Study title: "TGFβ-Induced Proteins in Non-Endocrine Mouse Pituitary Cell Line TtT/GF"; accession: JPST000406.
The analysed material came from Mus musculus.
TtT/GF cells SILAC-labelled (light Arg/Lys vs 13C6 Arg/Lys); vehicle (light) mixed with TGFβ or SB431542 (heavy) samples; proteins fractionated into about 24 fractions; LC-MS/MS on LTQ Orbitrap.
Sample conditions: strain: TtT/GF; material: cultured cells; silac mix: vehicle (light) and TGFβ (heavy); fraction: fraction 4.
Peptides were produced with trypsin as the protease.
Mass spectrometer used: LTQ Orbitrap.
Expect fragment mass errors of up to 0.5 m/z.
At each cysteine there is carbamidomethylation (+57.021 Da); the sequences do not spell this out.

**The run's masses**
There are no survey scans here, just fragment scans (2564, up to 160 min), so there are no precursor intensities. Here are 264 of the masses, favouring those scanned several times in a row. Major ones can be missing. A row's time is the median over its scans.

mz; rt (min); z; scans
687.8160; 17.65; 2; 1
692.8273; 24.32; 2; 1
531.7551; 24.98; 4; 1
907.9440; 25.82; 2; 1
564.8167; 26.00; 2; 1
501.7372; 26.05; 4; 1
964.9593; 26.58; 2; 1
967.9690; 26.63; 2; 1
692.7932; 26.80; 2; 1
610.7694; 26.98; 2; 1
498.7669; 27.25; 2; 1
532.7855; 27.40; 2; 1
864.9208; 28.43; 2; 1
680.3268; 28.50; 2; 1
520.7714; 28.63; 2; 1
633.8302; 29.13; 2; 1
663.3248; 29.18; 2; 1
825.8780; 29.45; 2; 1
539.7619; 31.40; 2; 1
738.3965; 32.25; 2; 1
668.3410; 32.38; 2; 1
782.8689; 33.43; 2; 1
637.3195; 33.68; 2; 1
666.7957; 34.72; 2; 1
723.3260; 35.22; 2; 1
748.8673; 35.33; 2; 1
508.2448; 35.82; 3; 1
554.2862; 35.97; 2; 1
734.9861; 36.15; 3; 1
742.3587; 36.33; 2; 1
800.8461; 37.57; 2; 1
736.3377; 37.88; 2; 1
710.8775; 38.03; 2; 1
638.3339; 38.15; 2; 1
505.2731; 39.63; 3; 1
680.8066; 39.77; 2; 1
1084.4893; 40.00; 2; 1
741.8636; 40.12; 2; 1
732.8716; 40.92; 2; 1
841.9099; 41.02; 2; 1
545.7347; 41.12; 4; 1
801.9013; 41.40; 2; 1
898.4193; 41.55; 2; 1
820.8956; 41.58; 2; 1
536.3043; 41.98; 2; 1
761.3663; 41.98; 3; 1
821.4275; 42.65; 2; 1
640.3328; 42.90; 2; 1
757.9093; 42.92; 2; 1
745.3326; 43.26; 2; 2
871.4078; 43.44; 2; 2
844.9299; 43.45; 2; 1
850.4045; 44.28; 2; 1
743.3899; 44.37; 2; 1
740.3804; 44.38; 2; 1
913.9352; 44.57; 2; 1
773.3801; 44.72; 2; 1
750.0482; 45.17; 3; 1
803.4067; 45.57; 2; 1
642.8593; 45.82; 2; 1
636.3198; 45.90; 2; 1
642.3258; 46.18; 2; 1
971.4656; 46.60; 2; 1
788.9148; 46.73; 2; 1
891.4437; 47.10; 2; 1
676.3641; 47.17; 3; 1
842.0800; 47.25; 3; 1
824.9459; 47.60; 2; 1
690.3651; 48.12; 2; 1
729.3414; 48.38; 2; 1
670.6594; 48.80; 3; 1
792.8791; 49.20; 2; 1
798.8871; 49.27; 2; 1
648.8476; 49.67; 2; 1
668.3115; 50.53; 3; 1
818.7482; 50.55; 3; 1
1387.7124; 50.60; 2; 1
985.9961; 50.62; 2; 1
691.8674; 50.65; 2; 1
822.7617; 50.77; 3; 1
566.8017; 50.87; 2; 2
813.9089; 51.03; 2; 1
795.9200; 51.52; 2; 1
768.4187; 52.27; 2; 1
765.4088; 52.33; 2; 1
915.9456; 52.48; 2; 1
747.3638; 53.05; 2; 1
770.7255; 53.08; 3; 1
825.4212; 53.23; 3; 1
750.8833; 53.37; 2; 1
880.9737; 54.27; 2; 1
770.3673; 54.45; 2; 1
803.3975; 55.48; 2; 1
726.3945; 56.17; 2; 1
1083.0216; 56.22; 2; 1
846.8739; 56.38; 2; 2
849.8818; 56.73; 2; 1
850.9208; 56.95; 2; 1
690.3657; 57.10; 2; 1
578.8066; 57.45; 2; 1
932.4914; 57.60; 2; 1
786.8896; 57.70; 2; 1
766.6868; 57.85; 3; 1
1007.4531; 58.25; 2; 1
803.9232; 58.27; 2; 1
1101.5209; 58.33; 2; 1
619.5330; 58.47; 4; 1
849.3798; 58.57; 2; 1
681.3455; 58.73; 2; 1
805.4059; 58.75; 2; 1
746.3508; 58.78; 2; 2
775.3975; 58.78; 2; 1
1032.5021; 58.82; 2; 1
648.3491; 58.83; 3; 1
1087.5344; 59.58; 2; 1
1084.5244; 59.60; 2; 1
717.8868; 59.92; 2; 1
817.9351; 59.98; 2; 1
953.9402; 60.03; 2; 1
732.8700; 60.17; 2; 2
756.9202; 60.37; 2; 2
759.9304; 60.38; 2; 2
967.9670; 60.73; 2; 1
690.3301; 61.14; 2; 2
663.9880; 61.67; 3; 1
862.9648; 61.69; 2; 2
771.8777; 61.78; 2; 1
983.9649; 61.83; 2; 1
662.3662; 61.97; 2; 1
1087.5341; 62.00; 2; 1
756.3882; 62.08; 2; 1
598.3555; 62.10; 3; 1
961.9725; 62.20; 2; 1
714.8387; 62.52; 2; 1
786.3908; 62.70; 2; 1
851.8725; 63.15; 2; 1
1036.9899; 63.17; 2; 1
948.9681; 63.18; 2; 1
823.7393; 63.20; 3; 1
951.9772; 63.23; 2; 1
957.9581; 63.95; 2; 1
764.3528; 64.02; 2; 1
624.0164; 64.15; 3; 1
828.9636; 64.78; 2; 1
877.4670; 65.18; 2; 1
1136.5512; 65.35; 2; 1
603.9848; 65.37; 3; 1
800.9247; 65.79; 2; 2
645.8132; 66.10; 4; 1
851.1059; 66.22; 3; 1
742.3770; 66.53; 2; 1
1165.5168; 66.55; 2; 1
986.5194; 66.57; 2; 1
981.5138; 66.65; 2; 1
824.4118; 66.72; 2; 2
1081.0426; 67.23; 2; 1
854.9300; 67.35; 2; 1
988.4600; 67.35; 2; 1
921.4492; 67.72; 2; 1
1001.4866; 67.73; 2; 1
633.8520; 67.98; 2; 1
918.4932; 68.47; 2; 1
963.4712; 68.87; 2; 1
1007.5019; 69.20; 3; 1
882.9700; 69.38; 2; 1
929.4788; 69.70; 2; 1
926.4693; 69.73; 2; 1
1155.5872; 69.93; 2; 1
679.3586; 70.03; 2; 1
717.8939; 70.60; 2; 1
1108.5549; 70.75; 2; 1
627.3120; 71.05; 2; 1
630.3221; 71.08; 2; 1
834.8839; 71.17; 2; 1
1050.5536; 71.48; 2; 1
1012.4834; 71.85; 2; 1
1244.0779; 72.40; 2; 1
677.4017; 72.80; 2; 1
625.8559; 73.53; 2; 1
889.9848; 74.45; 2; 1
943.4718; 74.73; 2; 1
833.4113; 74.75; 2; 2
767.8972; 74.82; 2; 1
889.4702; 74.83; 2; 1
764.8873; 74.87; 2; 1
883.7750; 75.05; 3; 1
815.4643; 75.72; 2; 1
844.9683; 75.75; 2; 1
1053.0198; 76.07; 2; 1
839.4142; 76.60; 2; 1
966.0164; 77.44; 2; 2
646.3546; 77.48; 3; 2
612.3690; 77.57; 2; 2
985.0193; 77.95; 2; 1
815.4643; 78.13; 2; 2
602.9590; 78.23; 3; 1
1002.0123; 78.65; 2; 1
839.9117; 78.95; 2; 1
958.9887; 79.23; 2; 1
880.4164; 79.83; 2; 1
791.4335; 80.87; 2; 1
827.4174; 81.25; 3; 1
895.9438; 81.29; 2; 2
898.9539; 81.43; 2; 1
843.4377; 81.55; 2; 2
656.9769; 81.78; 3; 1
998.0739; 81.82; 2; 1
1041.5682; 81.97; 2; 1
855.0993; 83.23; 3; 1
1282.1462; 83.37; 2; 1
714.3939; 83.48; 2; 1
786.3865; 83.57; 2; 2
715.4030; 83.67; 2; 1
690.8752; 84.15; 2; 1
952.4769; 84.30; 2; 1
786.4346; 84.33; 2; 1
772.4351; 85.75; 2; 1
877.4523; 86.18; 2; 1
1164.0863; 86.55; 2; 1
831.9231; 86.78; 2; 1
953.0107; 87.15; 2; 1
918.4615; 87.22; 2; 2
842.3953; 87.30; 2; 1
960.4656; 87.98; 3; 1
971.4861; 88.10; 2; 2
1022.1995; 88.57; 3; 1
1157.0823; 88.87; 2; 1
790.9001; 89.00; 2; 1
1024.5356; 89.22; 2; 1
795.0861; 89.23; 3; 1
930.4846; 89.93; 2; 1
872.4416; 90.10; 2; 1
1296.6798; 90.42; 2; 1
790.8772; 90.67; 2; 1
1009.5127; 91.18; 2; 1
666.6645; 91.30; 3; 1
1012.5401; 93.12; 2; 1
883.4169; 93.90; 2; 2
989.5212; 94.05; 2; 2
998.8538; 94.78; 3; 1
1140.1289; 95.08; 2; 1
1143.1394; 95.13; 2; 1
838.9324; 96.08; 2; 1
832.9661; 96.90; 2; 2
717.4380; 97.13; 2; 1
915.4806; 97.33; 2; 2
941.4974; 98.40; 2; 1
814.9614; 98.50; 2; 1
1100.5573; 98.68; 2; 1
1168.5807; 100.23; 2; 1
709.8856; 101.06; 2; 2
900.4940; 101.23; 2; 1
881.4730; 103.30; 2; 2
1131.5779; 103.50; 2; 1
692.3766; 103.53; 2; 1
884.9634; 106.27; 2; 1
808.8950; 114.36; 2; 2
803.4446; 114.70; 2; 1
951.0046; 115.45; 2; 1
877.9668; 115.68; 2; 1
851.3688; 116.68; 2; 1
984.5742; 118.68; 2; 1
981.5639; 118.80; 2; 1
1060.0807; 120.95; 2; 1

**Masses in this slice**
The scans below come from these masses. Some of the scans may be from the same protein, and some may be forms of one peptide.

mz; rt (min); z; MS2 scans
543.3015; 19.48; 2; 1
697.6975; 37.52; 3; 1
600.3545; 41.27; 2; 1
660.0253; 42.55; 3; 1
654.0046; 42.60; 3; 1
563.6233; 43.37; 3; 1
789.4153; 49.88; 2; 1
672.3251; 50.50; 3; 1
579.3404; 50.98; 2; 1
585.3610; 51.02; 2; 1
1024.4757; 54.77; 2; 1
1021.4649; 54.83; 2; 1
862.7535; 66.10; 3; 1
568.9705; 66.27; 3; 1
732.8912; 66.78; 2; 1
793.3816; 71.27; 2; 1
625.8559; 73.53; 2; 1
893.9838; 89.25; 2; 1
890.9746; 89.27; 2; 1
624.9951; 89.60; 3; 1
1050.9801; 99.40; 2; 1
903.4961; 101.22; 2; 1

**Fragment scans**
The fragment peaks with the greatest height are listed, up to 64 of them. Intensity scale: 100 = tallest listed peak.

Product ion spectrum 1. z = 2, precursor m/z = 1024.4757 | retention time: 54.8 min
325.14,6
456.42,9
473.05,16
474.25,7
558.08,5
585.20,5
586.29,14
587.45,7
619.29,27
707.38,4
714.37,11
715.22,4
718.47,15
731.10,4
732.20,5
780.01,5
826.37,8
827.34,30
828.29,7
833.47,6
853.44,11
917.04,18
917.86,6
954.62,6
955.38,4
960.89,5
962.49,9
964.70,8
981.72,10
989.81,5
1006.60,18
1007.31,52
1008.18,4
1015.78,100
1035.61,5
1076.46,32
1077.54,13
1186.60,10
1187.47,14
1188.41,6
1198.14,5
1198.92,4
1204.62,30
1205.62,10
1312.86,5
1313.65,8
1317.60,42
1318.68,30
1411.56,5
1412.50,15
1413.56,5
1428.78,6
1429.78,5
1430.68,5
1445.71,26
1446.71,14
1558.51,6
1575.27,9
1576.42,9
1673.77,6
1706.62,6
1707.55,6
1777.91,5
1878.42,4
Best match: QSCGGLQLQNEDVYMATK(+6.02)
Confidence: 99%
Source protein: Mitochondrial 10-formyltetrahydrofolate dehydrogenase (Aldh1l2, Q8K009)
Peak annotations:
1015.78 → prec-H2O(2+)
1317.60 → y11
1076.46 → y9
827.34 → b8-NH3
1318.68 → y11+i
1204.62 → y10
619.29 → y5
1445.71 → y12
917.04 → y16(2+)
473.05 → b5-NH3
718.47 → y6
1446.71 → y12+i
1187.47 → y10-NH3 or a11
586.29 → b6-NH3
1077.54 → y9+i
714.37 → b7-NH3 or y12-H2O(2+)
1205.62 → y10+i
1186.60 → y10-H2O
456.42 → y4
962.49 → y8
1313.65 → b12-NH3
826.37 → b8-H2O
474.25 → b5-NH3+i
828.29 → b8-NH3+i
325.14 → y3
1707.55 → b15-NH3+i
1428.78 → y12-NH3
1706.62 → b15-NH3
833.47 → y7
1411.56 → b13-H2O
585.20 → b6-H2O
780.01 → y13(2+)
1777.91 → b16-NH3

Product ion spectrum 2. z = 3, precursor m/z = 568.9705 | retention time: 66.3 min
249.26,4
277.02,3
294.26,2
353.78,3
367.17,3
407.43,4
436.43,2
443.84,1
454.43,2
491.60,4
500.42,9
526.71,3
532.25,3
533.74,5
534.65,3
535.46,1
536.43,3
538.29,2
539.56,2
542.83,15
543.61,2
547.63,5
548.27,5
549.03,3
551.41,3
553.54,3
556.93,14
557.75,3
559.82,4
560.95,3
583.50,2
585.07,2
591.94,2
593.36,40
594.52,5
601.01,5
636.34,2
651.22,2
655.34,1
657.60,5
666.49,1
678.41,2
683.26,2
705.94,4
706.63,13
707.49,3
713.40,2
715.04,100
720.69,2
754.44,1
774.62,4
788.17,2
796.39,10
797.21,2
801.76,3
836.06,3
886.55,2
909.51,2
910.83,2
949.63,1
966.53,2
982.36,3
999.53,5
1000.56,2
Best match: LYDLNHNEIGELIR(+6.02)
Confidence: 99%
Source protein: U5 small nuclear ribonucleoprotein 200 kDa helicase (Snrnp200, Q6P4T2)
Peak annotations:
715.04 → y12(2+)
593.36 → y5
556.93 → b9(2+)
706.63 → y6 or b12(2+)
796.39 → y13(2+)
500.42 → b8(2+)
594.52 → y5+i
657.60 → y11(2+)
999.53 → b8
601.01 → y10(2+)
249.26 → a2
407.43 → y3
536.43 → y4
294.26 → y2
1000.56 → b8+i
949.63 → y8

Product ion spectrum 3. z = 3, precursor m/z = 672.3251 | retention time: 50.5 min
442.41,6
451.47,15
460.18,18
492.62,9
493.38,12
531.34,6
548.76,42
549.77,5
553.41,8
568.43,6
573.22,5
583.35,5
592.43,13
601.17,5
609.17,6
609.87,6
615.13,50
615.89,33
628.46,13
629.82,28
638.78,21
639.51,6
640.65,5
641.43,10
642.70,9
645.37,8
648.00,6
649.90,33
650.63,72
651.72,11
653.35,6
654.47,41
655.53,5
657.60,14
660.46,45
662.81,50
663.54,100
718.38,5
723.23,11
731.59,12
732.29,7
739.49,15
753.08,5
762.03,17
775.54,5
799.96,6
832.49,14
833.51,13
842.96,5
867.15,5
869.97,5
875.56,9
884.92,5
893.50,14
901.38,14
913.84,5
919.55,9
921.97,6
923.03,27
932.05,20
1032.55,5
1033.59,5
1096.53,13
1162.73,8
Best match: DNTR(+6.02)PGANSPEMWSEAIK(+6.02)
Confidence: 99%
Source protein: ATP-dependent RNA helicase DDX1 (Ddx1, Q91VR5)
Peak annotations:
548.76 → y9(2+)
629.82 → b12-H2O(2+)
923.03 → b17-H2O(2+)
638.78 → b12(2+)
932.05 → b17(2+)
460.18 → b9(2+)
762.03 → y14(2+)
739.49 → y6
451.47 → b9-H2O(2+)
893.50 → y16(2+)
832.49 → b8
1096.53 → y9
592.43 → y10(2+)
493.38 → b4
919.55 → b9
875.56 → b16(2+)
553.41 → y5
842.96 → y15(2+)
775.54 → b14(2+)
718.38 → b7

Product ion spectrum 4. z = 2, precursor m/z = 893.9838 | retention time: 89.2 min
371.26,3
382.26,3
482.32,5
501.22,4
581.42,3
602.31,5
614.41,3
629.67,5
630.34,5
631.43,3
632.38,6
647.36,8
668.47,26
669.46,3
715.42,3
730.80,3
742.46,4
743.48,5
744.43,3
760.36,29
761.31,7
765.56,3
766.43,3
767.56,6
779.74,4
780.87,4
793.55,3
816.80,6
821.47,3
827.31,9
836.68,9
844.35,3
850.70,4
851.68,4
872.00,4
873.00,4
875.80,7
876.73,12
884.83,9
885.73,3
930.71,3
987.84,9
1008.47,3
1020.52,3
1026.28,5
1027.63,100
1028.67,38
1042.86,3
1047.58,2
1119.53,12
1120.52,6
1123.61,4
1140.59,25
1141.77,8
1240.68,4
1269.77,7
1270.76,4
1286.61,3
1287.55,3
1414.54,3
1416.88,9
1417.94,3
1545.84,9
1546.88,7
Best match: LQEFELPYVSVTSLR(+6.02)
Confidence: 99%
Source protein: Sorting nexin-17 (Snx17, Q8BVL3)
Peak annotations:
1027.63 → y9
1028.67 → y9+i
760.36 → b6
668.47 → y6
1140.59 → y10
1119.53 → b9
1416.88 → y12
884.83 → prec-H2O(2+)
1545.84 → y13
1141.77 → y10+i
647.36 → b5
1269.77 → y11
761.31 → b6+i
1546.88 → y13+i
767.56 → y7
1120.52 → b9+i
482.32 → y4
743.48 → b6-NH3
630.34 → b5-NH3
742.46 → b6-H2O
1270.76 → y11+i
1123.61 → y10-NH3
501.22 → b4-NH3
1417.94 → y12+i
669.46 → y6+i
1020.52 → b8
930.71 → y8
371.26 → b3
744.43 → b6-NH3+i
581.42 → y5

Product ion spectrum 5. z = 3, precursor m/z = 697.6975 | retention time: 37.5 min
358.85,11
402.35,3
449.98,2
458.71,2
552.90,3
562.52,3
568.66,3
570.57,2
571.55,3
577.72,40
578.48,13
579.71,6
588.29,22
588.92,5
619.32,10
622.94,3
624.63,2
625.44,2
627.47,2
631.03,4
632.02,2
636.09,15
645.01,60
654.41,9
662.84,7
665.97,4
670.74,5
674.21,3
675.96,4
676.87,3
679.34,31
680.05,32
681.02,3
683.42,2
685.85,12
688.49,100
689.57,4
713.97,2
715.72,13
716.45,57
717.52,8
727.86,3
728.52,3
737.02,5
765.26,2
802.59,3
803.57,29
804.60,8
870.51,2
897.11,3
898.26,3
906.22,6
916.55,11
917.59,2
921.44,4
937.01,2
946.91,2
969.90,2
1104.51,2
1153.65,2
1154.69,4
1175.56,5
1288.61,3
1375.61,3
Best match: AENQR(+6.02)PAEDSALSPGPLAGAK(+6.02)
Confidence: 90%
Source protein: Leucine-rich repeat flightless-interacting protein 1 (Lrrfip1, Q3UZ39)
Peak annotations:
688.49 → b13(2+)
645.01 → b12(2+)
716.45 → y8
679.34 → b13-H2O(2+)
803.57 → y9
588.29 → b11(2+) or b5-NH3
636.09 → b12-H2O(2+)
916.55 → y10
358.85 → y8(2+)
619.32 → y7
804.60 → y9+i
717.52 → y8+i
737.02 → b14(2+)
1175.56 → b11
402.35 → y9(2+)
1375.61 → b13
562.52 → y6
552.90 → b10(2+)
1288.61 → b12
917.59 → y10+i
969.90 → b20(2+)
1104.51 → b10

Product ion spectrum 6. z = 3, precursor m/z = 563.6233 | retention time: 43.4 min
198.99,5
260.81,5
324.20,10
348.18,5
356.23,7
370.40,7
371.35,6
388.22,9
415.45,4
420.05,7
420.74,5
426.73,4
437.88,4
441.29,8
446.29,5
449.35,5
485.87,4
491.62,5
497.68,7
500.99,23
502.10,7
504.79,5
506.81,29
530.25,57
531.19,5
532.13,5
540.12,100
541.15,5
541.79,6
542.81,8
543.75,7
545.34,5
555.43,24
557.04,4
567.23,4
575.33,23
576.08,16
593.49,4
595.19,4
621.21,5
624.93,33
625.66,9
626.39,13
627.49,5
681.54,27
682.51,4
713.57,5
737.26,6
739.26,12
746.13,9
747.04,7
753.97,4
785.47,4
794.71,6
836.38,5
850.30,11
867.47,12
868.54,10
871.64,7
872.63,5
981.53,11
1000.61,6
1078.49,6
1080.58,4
Best match: TPEIVAPESAHAAFDK(+6.02)
Confidence: 99%
Source protein: Sphingosine-1-phosphate lyase 1 (Sgpl1, Q8R0X7)
Peak annotations:
540.12 → y10(2+)
530.25 → y15(3+)
624.93 → y12(2+)
681.54 → y13(2+)
575.33 → y11(2+)
981.53 → y9
746.13 → y14(2+)
441.29 → b4
794.71 → y15(2+)
1078.49 → y10
415.45 → y3
426.73 → y8(2+)

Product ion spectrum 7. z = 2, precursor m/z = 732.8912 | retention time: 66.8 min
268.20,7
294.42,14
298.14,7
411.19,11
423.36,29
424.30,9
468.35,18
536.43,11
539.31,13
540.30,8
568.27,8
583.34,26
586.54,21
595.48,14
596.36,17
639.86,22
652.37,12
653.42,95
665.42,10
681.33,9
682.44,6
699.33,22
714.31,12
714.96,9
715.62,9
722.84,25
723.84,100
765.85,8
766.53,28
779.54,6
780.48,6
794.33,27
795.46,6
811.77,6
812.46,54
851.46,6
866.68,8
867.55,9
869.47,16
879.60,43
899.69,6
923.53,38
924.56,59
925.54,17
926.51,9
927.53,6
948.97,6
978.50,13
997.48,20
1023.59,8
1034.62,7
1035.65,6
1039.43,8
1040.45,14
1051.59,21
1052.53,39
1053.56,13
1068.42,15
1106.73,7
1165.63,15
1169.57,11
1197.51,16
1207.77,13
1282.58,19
Best match: AWTQVLLGQAEDK(+6.02)
Confidence: 99%
Source protein: Cytoplasmic dynein 1 heavy chain 1 (Dync1h1, Q9JHU4)
Peak annotations:
723.84 → prec-H2O(2+)
653.42 → y6
812.46 → b7
879.60 → y8
766.53 → y7
699.33 → b6
586.54 → b5
1051.59 → b10-NH3
997.48 → b9
468.35 → y4
596.36 → y5
1197.51 → b11
869.47 → b8
1068.42 → b10
1207.77 → y11
978.50 → y9
681.33 → b6-H2O
568.27 → b5-H2O
1106.73 → y10
268.20 → y2
851.46 → b8-H2O

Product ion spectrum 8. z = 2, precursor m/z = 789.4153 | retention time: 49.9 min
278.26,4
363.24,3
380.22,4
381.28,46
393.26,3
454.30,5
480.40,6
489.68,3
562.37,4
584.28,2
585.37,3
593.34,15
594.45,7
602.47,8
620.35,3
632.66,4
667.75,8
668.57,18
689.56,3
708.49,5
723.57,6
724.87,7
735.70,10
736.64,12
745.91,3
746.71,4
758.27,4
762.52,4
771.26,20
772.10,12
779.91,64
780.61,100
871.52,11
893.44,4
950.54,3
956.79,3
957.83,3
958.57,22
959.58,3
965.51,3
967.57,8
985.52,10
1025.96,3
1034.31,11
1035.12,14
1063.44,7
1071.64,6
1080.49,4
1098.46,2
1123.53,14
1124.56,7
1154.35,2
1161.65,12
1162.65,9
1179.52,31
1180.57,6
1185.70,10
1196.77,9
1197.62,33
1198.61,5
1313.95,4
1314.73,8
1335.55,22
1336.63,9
Best match: EK(+6.02)ENLSYDLVPMK(+6.02)
Confidence: 99%
Source protein: Heat shock protein 105 kDa (Hsph1, Q61699)
Peak annotations:
780.61 → prec-H2O(2+)
381.28 → y3
1197.62 → b10
958.57 → y8
593.34 → y5 or y10(2+)
871.52 → y7
985.52 → b8
1185.70 → y10
1314.73 → y11
967.57 → b8-H2O
602.47 → b5-H2O
480.40 → y4
1071.64 → y9
1198.61 → b10+i
708.49 → y6
1080.49 → b9-H2O
959.58 → y8+i
620.35 → b5
393.26 → b3
363.24 → y3-H2O
1098.46 → b9

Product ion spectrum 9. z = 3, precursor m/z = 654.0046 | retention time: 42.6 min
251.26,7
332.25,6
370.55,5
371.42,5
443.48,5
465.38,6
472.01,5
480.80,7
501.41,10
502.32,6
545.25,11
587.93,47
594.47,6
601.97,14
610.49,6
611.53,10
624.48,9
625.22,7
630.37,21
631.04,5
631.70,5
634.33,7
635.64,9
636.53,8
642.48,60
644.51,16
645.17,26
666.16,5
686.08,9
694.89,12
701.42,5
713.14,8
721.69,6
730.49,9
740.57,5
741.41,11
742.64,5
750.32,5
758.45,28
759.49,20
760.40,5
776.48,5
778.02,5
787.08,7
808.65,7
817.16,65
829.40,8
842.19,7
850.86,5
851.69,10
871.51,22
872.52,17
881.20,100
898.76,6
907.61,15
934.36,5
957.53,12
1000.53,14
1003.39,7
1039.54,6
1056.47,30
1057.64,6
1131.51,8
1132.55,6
Best match: AQKDEEKMEIQEIQLK
Confidence: 99%
Source protein: Tropomyosin alpha-1 chain (Tpm1, P58771)
Peak annotations:
881.20 → y14(2+)
817.16 → y13(2+)
587.93 → y14(3+)
758.45 → y6
871.51 → y7
630.37 → y5
907.61 → b15(2+)
601.97 → b10(2+)
1000.53 → y8
694.89 → y11(2+)
545.25 → b9(2+) or y13(3+)
741.41 → y6-NH3
501.41 → y4
730.49 → b12(2+)
686.08 → y11-H2O(2+)
829.40 → b7
1131.51 → y9
251.26 → y4(2+)
480.80 → b8(2+)
787.08 → b13(2+)
1132.55 → y9+i
701.42 → b6
850.86 → b14(2+)

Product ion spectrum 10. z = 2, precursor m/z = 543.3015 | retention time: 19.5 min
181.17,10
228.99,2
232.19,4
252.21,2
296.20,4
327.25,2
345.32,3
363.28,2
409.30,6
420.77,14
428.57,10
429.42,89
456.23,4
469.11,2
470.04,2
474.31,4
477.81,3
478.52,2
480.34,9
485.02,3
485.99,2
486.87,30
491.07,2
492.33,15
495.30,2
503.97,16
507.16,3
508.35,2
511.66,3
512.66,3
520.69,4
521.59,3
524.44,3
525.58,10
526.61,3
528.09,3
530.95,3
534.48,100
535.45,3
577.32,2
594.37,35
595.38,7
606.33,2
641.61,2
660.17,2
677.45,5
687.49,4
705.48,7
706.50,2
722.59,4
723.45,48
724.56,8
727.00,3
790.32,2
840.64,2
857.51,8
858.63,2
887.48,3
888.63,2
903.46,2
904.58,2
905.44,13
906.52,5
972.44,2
Best match: LDK(+6.02)ENALDR(+6.02)
Confidence: 60%
Also possible: LDK(+6.02)ENAIDR(+6.02) (35%)
The sequence fits with Ile and with Leu.
Source protein: Tropomyosin alpha-1 chain (Tpm1, P58771) (or a close relative)
Peak annotations (top candidate):
534.48 → prec-H2O(2+)
429.42 → y7(2+)
723.45 → y6
594.37 → y5
486.87 → y8(2+)
492.33 → b4
905.44 → b8
181.17 → y1
480.34 → y4
857.51 → y7
724.56 → y6+i
595.38 → y5+i
705.48 → y6-H2O
409.30 → y3
677.45 → b6
906.52 → b8+i
474.31 → b4-H2O
296.20 → y2
887.48 → b8-H2O
345.32 → b3-H2O
363.28 → b3
577.32 → y5-NH3
706.50 → y6-H2O+i
858.63 → y7+i
606.33 → b5

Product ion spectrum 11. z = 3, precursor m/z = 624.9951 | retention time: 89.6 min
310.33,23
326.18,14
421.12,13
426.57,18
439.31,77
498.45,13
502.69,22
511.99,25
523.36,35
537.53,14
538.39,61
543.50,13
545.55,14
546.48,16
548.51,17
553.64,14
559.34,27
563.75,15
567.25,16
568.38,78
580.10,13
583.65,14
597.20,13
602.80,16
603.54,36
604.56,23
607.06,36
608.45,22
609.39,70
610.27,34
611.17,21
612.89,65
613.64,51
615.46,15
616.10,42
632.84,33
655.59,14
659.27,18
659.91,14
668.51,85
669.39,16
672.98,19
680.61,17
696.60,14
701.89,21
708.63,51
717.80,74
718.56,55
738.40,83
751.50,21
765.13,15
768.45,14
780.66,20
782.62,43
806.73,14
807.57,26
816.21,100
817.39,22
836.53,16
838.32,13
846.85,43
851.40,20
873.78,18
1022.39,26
Best match: SASINHLLDALEAVEER(+6.02)
Confidence: 99%
Source protein: Tumor necrosis factor receptor superfamily member 10B (Tnfrsf10b, Q9QZM4)
Peak annotations:
668.51 → b13(2+)
738.40 → y6
568.38 → b11(2+)
439.31 → y3
717.80 → b14(2+)
609.39 → y5
538.39 → y4
782.62 → b15(2+)
846.85 → b16(2+)
632.84 → b12(2+) or y11(2+)
1022.39 → b10
511.99 → b10(2+)
310.33 → y2
851.40 → y7
836.53 → b8

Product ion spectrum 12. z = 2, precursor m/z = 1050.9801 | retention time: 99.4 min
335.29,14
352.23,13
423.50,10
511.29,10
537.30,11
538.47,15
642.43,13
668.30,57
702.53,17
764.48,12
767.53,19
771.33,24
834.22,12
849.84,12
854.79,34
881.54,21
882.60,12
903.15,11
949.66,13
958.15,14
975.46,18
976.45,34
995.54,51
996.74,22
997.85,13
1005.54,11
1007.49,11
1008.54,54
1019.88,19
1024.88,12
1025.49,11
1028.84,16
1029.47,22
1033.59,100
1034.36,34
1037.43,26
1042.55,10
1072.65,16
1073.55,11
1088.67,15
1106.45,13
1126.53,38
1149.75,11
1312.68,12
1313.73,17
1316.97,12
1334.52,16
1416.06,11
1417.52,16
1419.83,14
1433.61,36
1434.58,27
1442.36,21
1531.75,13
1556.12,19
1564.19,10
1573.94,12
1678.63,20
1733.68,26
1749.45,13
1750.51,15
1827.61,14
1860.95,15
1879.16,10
Best match: SVNEVMEWMNNVMNAQAK(+6.02)
Confidence: 99%
Source protein: Heat shock protein 105 kDa (Hsph1, Q61699)
Peak annotations:
668.30 → y6
995.54 → y9
1126.53 → y10
1433.61 → b12
1434.58 → b12+i
771.33 → b7-H2O
996.74 → y9+i
881.54 → y8
1678.63 → b14
767.53 → y7
975.46 → b8
1334.52 → b11
335.29 → y3-NH3
958.15 → y16(2+)
1106.45 → b9
352.23 → y3
642.43 → b6-H2O
882.60 → y8+i
1312.68 → y11
537.30 → y5
1007.49 → y17(2+)
511.29 → b5-H2O

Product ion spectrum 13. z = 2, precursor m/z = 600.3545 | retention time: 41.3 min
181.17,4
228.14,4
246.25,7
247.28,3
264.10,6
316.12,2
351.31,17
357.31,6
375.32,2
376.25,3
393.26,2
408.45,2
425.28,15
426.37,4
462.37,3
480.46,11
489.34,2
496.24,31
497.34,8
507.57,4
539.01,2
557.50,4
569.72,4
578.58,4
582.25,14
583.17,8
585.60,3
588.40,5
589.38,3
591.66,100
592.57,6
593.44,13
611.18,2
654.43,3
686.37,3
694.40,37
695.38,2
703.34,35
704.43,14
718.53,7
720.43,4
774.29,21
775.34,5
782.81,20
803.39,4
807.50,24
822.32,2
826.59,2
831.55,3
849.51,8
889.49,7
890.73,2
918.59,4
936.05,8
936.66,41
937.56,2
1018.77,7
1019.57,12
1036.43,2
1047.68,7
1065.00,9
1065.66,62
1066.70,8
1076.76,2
Best match: K(+6.02)EELTLEGIR(+6.02)
Confidence: 99%
Source protein: Eukaryotic initiation factor 4A-I (Eif4a1, P60843)
Peak annotations:
591.66 → prec-H2O(2+)
1065.66 → y9
936.66 → y8
694.40 → y6
807.50 → y7
351.31 → y3
425.28 → b7(2+)
593.44 → y5
1019.57 → b9
480.46 → y4
1066.70 → y9+i
849.51 → b7
246.25 → b2-H2O
889.49 → b8-NH3
1047.68 → y9-H2O
264.10 → b2
720.43 → b6
918.59 → y8-H2O
181.17 → y1
831.55 → b7-H2O
462.37 → y4-H2O
376.25 → b3-NH3
375.32 → b3-H2O
489.34 → b4-NH3
937.56 → y8+i
393.26 → b3
695.38 → y6+i

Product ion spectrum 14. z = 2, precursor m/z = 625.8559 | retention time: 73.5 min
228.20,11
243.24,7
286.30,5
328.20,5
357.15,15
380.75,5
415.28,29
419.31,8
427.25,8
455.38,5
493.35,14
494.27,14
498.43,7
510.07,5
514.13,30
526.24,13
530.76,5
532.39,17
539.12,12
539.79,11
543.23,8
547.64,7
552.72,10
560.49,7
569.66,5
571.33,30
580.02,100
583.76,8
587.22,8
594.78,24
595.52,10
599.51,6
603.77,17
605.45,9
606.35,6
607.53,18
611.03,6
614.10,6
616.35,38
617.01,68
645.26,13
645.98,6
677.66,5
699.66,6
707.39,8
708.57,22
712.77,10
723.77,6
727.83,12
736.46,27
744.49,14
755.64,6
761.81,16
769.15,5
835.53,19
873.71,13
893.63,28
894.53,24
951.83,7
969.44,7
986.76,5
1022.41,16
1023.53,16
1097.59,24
Best match: INEWLTLVEK(+6.02)
Confidence: 99%
Source protein: Cytoplasmic dynein 1 heavy chain 1 (Dync1h1, Q9JHU4)
Peak annotations:
617.01 → prec-H2O(2+)
894.53 → y7
708.57 → y6
1023.53 → y8
357.15 → b3
494.27 → y4
526.24 → b4-NH3
228.20 → b2
543.23 → b4
969.44 → b8

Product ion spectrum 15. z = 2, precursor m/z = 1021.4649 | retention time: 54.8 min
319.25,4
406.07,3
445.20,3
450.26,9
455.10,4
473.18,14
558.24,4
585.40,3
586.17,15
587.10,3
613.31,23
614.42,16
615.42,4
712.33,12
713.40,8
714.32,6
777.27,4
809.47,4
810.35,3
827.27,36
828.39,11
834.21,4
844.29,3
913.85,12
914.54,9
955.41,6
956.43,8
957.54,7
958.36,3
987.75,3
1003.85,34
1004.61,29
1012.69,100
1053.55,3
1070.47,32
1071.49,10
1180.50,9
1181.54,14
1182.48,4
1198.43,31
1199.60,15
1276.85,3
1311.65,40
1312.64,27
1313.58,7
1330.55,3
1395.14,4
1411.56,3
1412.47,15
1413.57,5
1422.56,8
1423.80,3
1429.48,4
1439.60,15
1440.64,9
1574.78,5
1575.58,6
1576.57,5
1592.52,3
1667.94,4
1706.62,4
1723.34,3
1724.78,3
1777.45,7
Compared with scan 1, this peptide measures about 6.02 Da lighter. Moved by the same mass: scan 1's y3 to 319.25, y4 to 450.26, y5 to 613.31, y6 to 712.33, y8 to 956.43.
Best match: QSCGGLQLQNEDVYMATK
Confidence: 99%
Source protein: Mitochondrial 10-formyltetrahydrofolate dehydrogenase (Aldh1l2, Q8K009)
Peak annotations:
1012.69 → prec-H2O(2+)
1311.65 → y11
827.27 → y7 or b8-NH3
1070.47 → y9
1198.43 → y10
1312.64 → y11+i
613.31 → y5
1199.60 → y10+i
1412.47 → b13-NH3
586.17 → b6-NH3
1439.60 → y12
473.18 → b5-NH3
1181.54 → y10-NH3
712.33 → y6
913.85 → y16(2+)
1071.49 → y9+i
450.26 → y4
1180.50 → y10-H2O
1440.64 → y12+i
956.43 → y8
1422.56 → y12-NH3
955.41 → b9-NH3
1575.58 → b14-NH3
1576.57 → b14-NH3+i
1413.57 → b13-NH3+i
1574.78 → b14-H2O
1706.62 → b15-NH3
809.47 → y7-H2O
1429.48 → b13
319.25 → y3
1182.48 → y10-NH3+i
1053.55 → y9-NH3
587.10 → b6-NH3+i
844.29 → b8
1330.55 → b12
1411.56 → b13-H2O

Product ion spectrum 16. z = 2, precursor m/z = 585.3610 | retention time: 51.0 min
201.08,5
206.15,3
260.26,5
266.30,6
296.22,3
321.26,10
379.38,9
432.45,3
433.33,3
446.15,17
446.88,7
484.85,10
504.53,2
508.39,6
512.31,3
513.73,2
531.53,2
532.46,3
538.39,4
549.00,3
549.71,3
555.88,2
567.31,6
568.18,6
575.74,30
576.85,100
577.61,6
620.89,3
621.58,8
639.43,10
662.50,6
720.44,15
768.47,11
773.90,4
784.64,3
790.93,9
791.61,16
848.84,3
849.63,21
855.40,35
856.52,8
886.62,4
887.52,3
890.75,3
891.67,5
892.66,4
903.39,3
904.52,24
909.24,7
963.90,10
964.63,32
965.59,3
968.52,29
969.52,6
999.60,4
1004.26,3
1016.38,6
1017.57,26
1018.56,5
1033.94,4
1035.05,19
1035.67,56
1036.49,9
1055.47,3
Best match: K(+6.02)ADEVLEILK(+6.02)
Confidence: 99%
Source protein: U5 small nuclear ribonucleoprotein 200 kDa helicase (Snrnp200, Q6P4T2)
Peak annotations:
576.85 → prec-H2O(2+)
1035.67 → y9
964.63 → y8
1017.57 → b9
904.52 → b8
849.63 → y7
791.61 → b7
720.44 → y6
321.26 → b3
379.38 → y3
1036.49 → y9+i
621.58 → y5
266.30 → y2
662.50 → b6
508.39 → y4
999.60 → b9-H2O
886.62 → b8-H2O
433.33 → b4-NH3
206.15 → b2
965.59 → y8+i

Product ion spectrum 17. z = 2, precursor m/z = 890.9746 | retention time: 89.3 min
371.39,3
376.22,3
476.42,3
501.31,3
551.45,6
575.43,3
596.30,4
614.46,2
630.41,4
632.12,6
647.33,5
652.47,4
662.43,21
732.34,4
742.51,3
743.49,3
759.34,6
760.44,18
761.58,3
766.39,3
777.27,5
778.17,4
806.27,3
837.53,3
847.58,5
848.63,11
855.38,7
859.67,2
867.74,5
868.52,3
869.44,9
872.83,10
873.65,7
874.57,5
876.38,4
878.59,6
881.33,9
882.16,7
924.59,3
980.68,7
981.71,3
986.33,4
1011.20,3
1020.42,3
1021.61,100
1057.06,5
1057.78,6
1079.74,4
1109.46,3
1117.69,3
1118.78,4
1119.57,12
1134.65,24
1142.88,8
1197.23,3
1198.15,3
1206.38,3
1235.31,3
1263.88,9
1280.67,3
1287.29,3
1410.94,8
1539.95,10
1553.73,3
Against scan 4, the neutral mass is about 6.02 Da lighter. Shared peaks include that scan's b5, b6, b8 and b9. Moved by the same mass: that scan's y4 to 476.42, y5 to 575.43, y6 to 662.43, y8 to 924.59, y9 to 1021.61.
Best match: LQEFELPYVSVTSLR
Confidence: 99%
Source protein: Sorting nexin-17 (Snx17, Q8BVL3)
Peak annotations:
1021.61 → y9
1134.65 → y10
662.43 → y6
760.44 → b6
1119.57 → b9
1539.95 → y13
1263.88 → y11
1410.94 → y12
647.33 → b5
630.41 → b5-NH3
732.34 → a6
1117.69 → y10-NH3
501.31 → b4-NH3
1020.42 → b8
924.59 → y8
742.51 → b6-H2O
575.43 → y5
476.42 → y4

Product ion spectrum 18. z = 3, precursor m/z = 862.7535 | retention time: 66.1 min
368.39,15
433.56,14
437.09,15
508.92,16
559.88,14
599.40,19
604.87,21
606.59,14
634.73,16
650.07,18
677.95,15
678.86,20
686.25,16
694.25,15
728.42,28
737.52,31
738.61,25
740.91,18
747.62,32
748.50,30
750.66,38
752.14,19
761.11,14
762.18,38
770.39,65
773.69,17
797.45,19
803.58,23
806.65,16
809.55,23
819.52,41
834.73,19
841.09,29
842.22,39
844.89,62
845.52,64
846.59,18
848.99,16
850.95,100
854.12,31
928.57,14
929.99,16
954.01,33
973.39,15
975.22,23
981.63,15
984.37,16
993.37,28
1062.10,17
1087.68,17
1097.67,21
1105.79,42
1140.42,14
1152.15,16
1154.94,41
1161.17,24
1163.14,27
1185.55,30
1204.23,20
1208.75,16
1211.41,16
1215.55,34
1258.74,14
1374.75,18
Best match: YPDSHQLFVGNLPHDIDENELK(+6.02)
Confidence: 99%
Source protein: Ras GTPase-activating protein-binding protein 2 (G3bp2, P97379)
Peak annotations:
1105.79 → y19(2+)
750.66 → y13(2+)
1215.55 → y10
728.42 → b6
1161.17 → b20(2+)
975.22 → b17(2+)
803.58 → b14(2+)
1087.68 → b9 or b19-H2O(2+)
1152.15 → b20-H2O(2+)
929.99 → y16(2+)
1208.75 → b21-H2O(2+)
686.25 → b12(2+)
981.63 → y8
1258.74 → b11
559.88 → y9(2+)

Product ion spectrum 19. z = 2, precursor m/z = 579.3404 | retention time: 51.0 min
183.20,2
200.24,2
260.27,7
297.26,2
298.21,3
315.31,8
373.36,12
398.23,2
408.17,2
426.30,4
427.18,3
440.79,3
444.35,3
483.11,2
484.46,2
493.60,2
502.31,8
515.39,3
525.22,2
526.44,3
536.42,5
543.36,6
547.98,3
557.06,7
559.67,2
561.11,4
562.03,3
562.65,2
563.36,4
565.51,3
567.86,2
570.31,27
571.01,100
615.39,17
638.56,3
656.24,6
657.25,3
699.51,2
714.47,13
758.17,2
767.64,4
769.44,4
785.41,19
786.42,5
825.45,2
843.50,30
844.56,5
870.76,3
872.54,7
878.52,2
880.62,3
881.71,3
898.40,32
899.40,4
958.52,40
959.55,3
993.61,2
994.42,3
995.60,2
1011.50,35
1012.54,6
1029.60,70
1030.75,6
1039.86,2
Best match: KADEVLEILK
Confidence: 99%
Source protein: U5 small nuclear ribonucleoprotein 200 kDa helicase (Snrnp200, Q6P4T2)
Peak annotations:
1029.60 → y9
958.52 → y8
1011.50 → b9
898.40 → b8
843.50 → y7
570.31 → prec-H2O(2+)
785.41 → b7
615.39 → y5
714.47 → y6
373.36 → y3
502.31 → y4
260.27 → y2
656.24 → b6
1030.75 → y9+i
543.36 → b5
786.42 → b7+i
844.56 → y7+i
899.40 → b8+i
426.30 → b4-H2O
444.35 → b4
298.21 → b3-NH3
959.55 → y8+i
657.25 → b6+i
880.62 → b8-H2O
993.61 → b9-H2O
183.20 → b2-NH3
825.45 → y7-H2O
525.22 → b5-H2O

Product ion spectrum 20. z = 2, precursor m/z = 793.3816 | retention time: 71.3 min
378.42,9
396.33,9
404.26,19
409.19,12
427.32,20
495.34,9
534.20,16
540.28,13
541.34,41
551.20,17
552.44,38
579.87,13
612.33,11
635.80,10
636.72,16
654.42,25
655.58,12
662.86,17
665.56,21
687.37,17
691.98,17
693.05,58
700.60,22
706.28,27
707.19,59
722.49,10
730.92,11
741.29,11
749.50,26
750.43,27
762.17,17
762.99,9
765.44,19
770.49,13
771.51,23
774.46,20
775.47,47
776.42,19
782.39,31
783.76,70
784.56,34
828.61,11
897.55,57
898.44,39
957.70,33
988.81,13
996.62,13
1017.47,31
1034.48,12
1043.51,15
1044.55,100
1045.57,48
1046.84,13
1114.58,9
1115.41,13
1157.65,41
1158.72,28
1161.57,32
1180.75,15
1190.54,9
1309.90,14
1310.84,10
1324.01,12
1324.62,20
Best match: FNYGFEYLGVQDK(+6.02)
Confidence: 99%
Source protein: Cytoplasmic dynein 1 heavy chain 1 (Dync1h1, Q9JHU4)
Peak annotations:
552.44 → y5
957.70 → y8
1161.57 → y10
665.56 → y6
1324.62 → y11
1034.48 → b8
612.33 → b5-NH3
828.61 → y7
1190.54 → b10
396.33 → y3
495.34 → y4

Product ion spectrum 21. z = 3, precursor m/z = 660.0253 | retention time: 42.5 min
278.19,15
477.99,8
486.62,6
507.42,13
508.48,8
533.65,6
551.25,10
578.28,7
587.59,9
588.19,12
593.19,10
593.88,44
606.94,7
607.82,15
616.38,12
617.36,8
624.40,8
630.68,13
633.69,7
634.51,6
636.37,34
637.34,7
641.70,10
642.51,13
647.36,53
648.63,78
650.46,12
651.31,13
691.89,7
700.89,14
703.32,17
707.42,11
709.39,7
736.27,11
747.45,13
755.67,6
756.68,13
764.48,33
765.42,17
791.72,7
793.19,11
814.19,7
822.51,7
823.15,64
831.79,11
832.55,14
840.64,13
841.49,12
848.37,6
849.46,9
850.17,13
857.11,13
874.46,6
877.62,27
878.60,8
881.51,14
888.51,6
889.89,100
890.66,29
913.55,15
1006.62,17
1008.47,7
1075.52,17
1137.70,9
Best match: AQK(+6.02)DEEK(+6.02)MEIQEIQLK(+6.02)
Confidence: 99%
Source protein: Tropomyosin alpha-1 chain (Tpm1, P58771)
Peak annotations:
889.89 → y14(2+)
823.15 → y13(2+)
593.88 → y14(3+)
636.37 → y5 or y10(2+)
764.48 → y6
877.62 → y7
1006.62 → y8
913.55 → b15(2+)
607.82 → b10(2+)
700.89 → y11(2+)
507.42 → y4
857.11 → b14(2+)
747.45 → y6-NH3
707.42 → b6
793.19 → b13(2+)
736.27 → b12(2+)
551.25 → b9(2+)
1137.70 → y9
878.60 → y7+i
578.28 → b5
691.89 → y11-H2O(2+)

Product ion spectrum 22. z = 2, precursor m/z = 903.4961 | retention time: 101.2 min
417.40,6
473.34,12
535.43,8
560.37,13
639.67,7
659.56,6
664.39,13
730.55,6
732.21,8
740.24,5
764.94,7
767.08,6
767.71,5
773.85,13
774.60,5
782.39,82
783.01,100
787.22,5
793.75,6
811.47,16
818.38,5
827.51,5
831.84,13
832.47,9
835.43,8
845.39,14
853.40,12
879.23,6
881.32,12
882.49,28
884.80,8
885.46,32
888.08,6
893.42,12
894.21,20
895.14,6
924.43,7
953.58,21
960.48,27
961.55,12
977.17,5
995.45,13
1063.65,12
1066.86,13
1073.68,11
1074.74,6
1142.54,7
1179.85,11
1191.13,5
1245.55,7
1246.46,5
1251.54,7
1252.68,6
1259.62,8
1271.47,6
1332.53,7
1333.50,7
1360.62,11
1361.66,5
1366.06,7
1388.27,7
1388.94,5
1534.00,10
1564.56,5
Best match: GSQPAGELLAAFELIQR(+6.02)
Confidence: 99%
Source protein: Dysferlin (Dysf, Q9ESD7)
Peak annotations:
882.49 → y7
953.58 → y8
811.47 → y6
995.45 → b11
664.39 → y5
853.40 → b9
1179.85 → y10
1534.00 → y14
835.43 → b9-H2O
535.43 → y4
1142.54 → b12
924.43 → b10
740.24 → b8

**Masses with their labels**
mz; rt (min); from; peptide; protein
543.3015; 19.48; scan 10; LDK(+6.02)ENALDR(+6.02) (I or L uncertain); Tpm1 (or a close relative)
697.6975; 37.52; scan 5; AENQR(+6.02)PAEDSALSPGPLAGAK(+6.02); Lrrfip1
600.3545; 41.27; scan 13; K(+6.02)EELTLEGIR(+6.02); Eif4a1
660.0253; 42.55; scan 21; AQK(+6.02)DEEK(+6.02)MEIQEIQLK(+6.02); Tpm1
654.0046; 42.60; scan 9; AQKDEEKMEIQEIQLK; Tpm1
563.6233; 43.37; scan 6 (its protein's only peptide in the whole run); TPEIVAPESAHAAFDK(+6.02); Sgpl1 (rests on one peptide)
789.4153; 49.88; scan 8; EK(+6.02)ENLSYDLVPMK(+6.02); Hsph1
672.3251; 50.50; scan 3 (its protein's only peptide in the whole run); DNTR(+6.02)PGANSPEMWSEAIK(+6.02); Ddx1 (rests on one peptide)
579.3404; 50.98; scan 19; KADEVLEILK; Snrnp200
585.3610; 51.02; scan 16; K(+6.02)ADEVLEILK(+6.02); Snrnp200
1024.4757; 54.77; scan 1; QSCGGLQLQNEDVYMATK(+6.02); Aldh1l2
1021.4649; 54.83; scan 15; QSCGGLQLQNEDVYMATK; Aldh1l2
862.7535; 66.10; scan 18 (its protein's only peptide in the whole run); YPDSHQLFVGNLPHDIDENELK(+6.02); G3bp2 (rests on one peptide)
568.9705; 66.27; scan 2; LYDLNHNEIGELIR(+6.02); Snrnp200
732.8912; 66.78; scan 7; AWTQVLLGQAEDK(+6.02); Dync1h1
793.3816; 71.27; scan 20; FNYGFEYLGVQDK(+6.02); Dync1h1
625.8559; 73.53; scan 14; INEWLTLVEK(+6.02); Dync1h1
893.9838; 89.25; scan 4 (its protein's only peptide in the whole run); LQEFELPYVSVTSLR(+6.02); Snx17 (rests on one peptide)
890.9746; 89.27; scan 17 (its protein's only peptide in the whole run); LQEFELPYVSVTSLR; Snx17 (rests on one peptide)
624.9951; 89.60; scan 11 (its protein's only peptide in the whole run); SASINHLLDALEAVEER(+6.02); Tnfrsf10b (rests on one peptide)
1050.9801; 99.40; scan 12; SVNEVMEWMNNVMNAQAK(+6.02); Hsph1
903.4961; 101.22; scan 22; GSQPAGELLAAFELIQR(+6.02); Dysf

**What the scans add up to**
- Scans 2, 16 and 19: 2 peptides of U5 small nuclear ribonucleoprotein 200 kDa helicase (Snrnp200, Q6P4T2). These scans cover residues 285-294 and 1153-1166 of its 2136 residues.
- Scans 7, 14 and 20: 3 peptides of Cytoplasmic dynein 1 heavy chain 1 (Dync1h1, Q9JHU4). These scans cover residues 919-931, 1696-1705 and 1864-1876 of its 4644 residues.
- Scans 8 and 12: 2 peptides of Heat shock protein 105 kDa (Hsph1, Q61699). These scans cover residues 83-95 and 755-772 of its 858 residues.
- Scans 9, 10 and 21: 2 peptides of Tropomyosin alpha-1 chain (Tpm1, P58771). These scans cover residues 13-21 and 134-149 of its 284 residues. 1 of the peptides could also come from a close relative.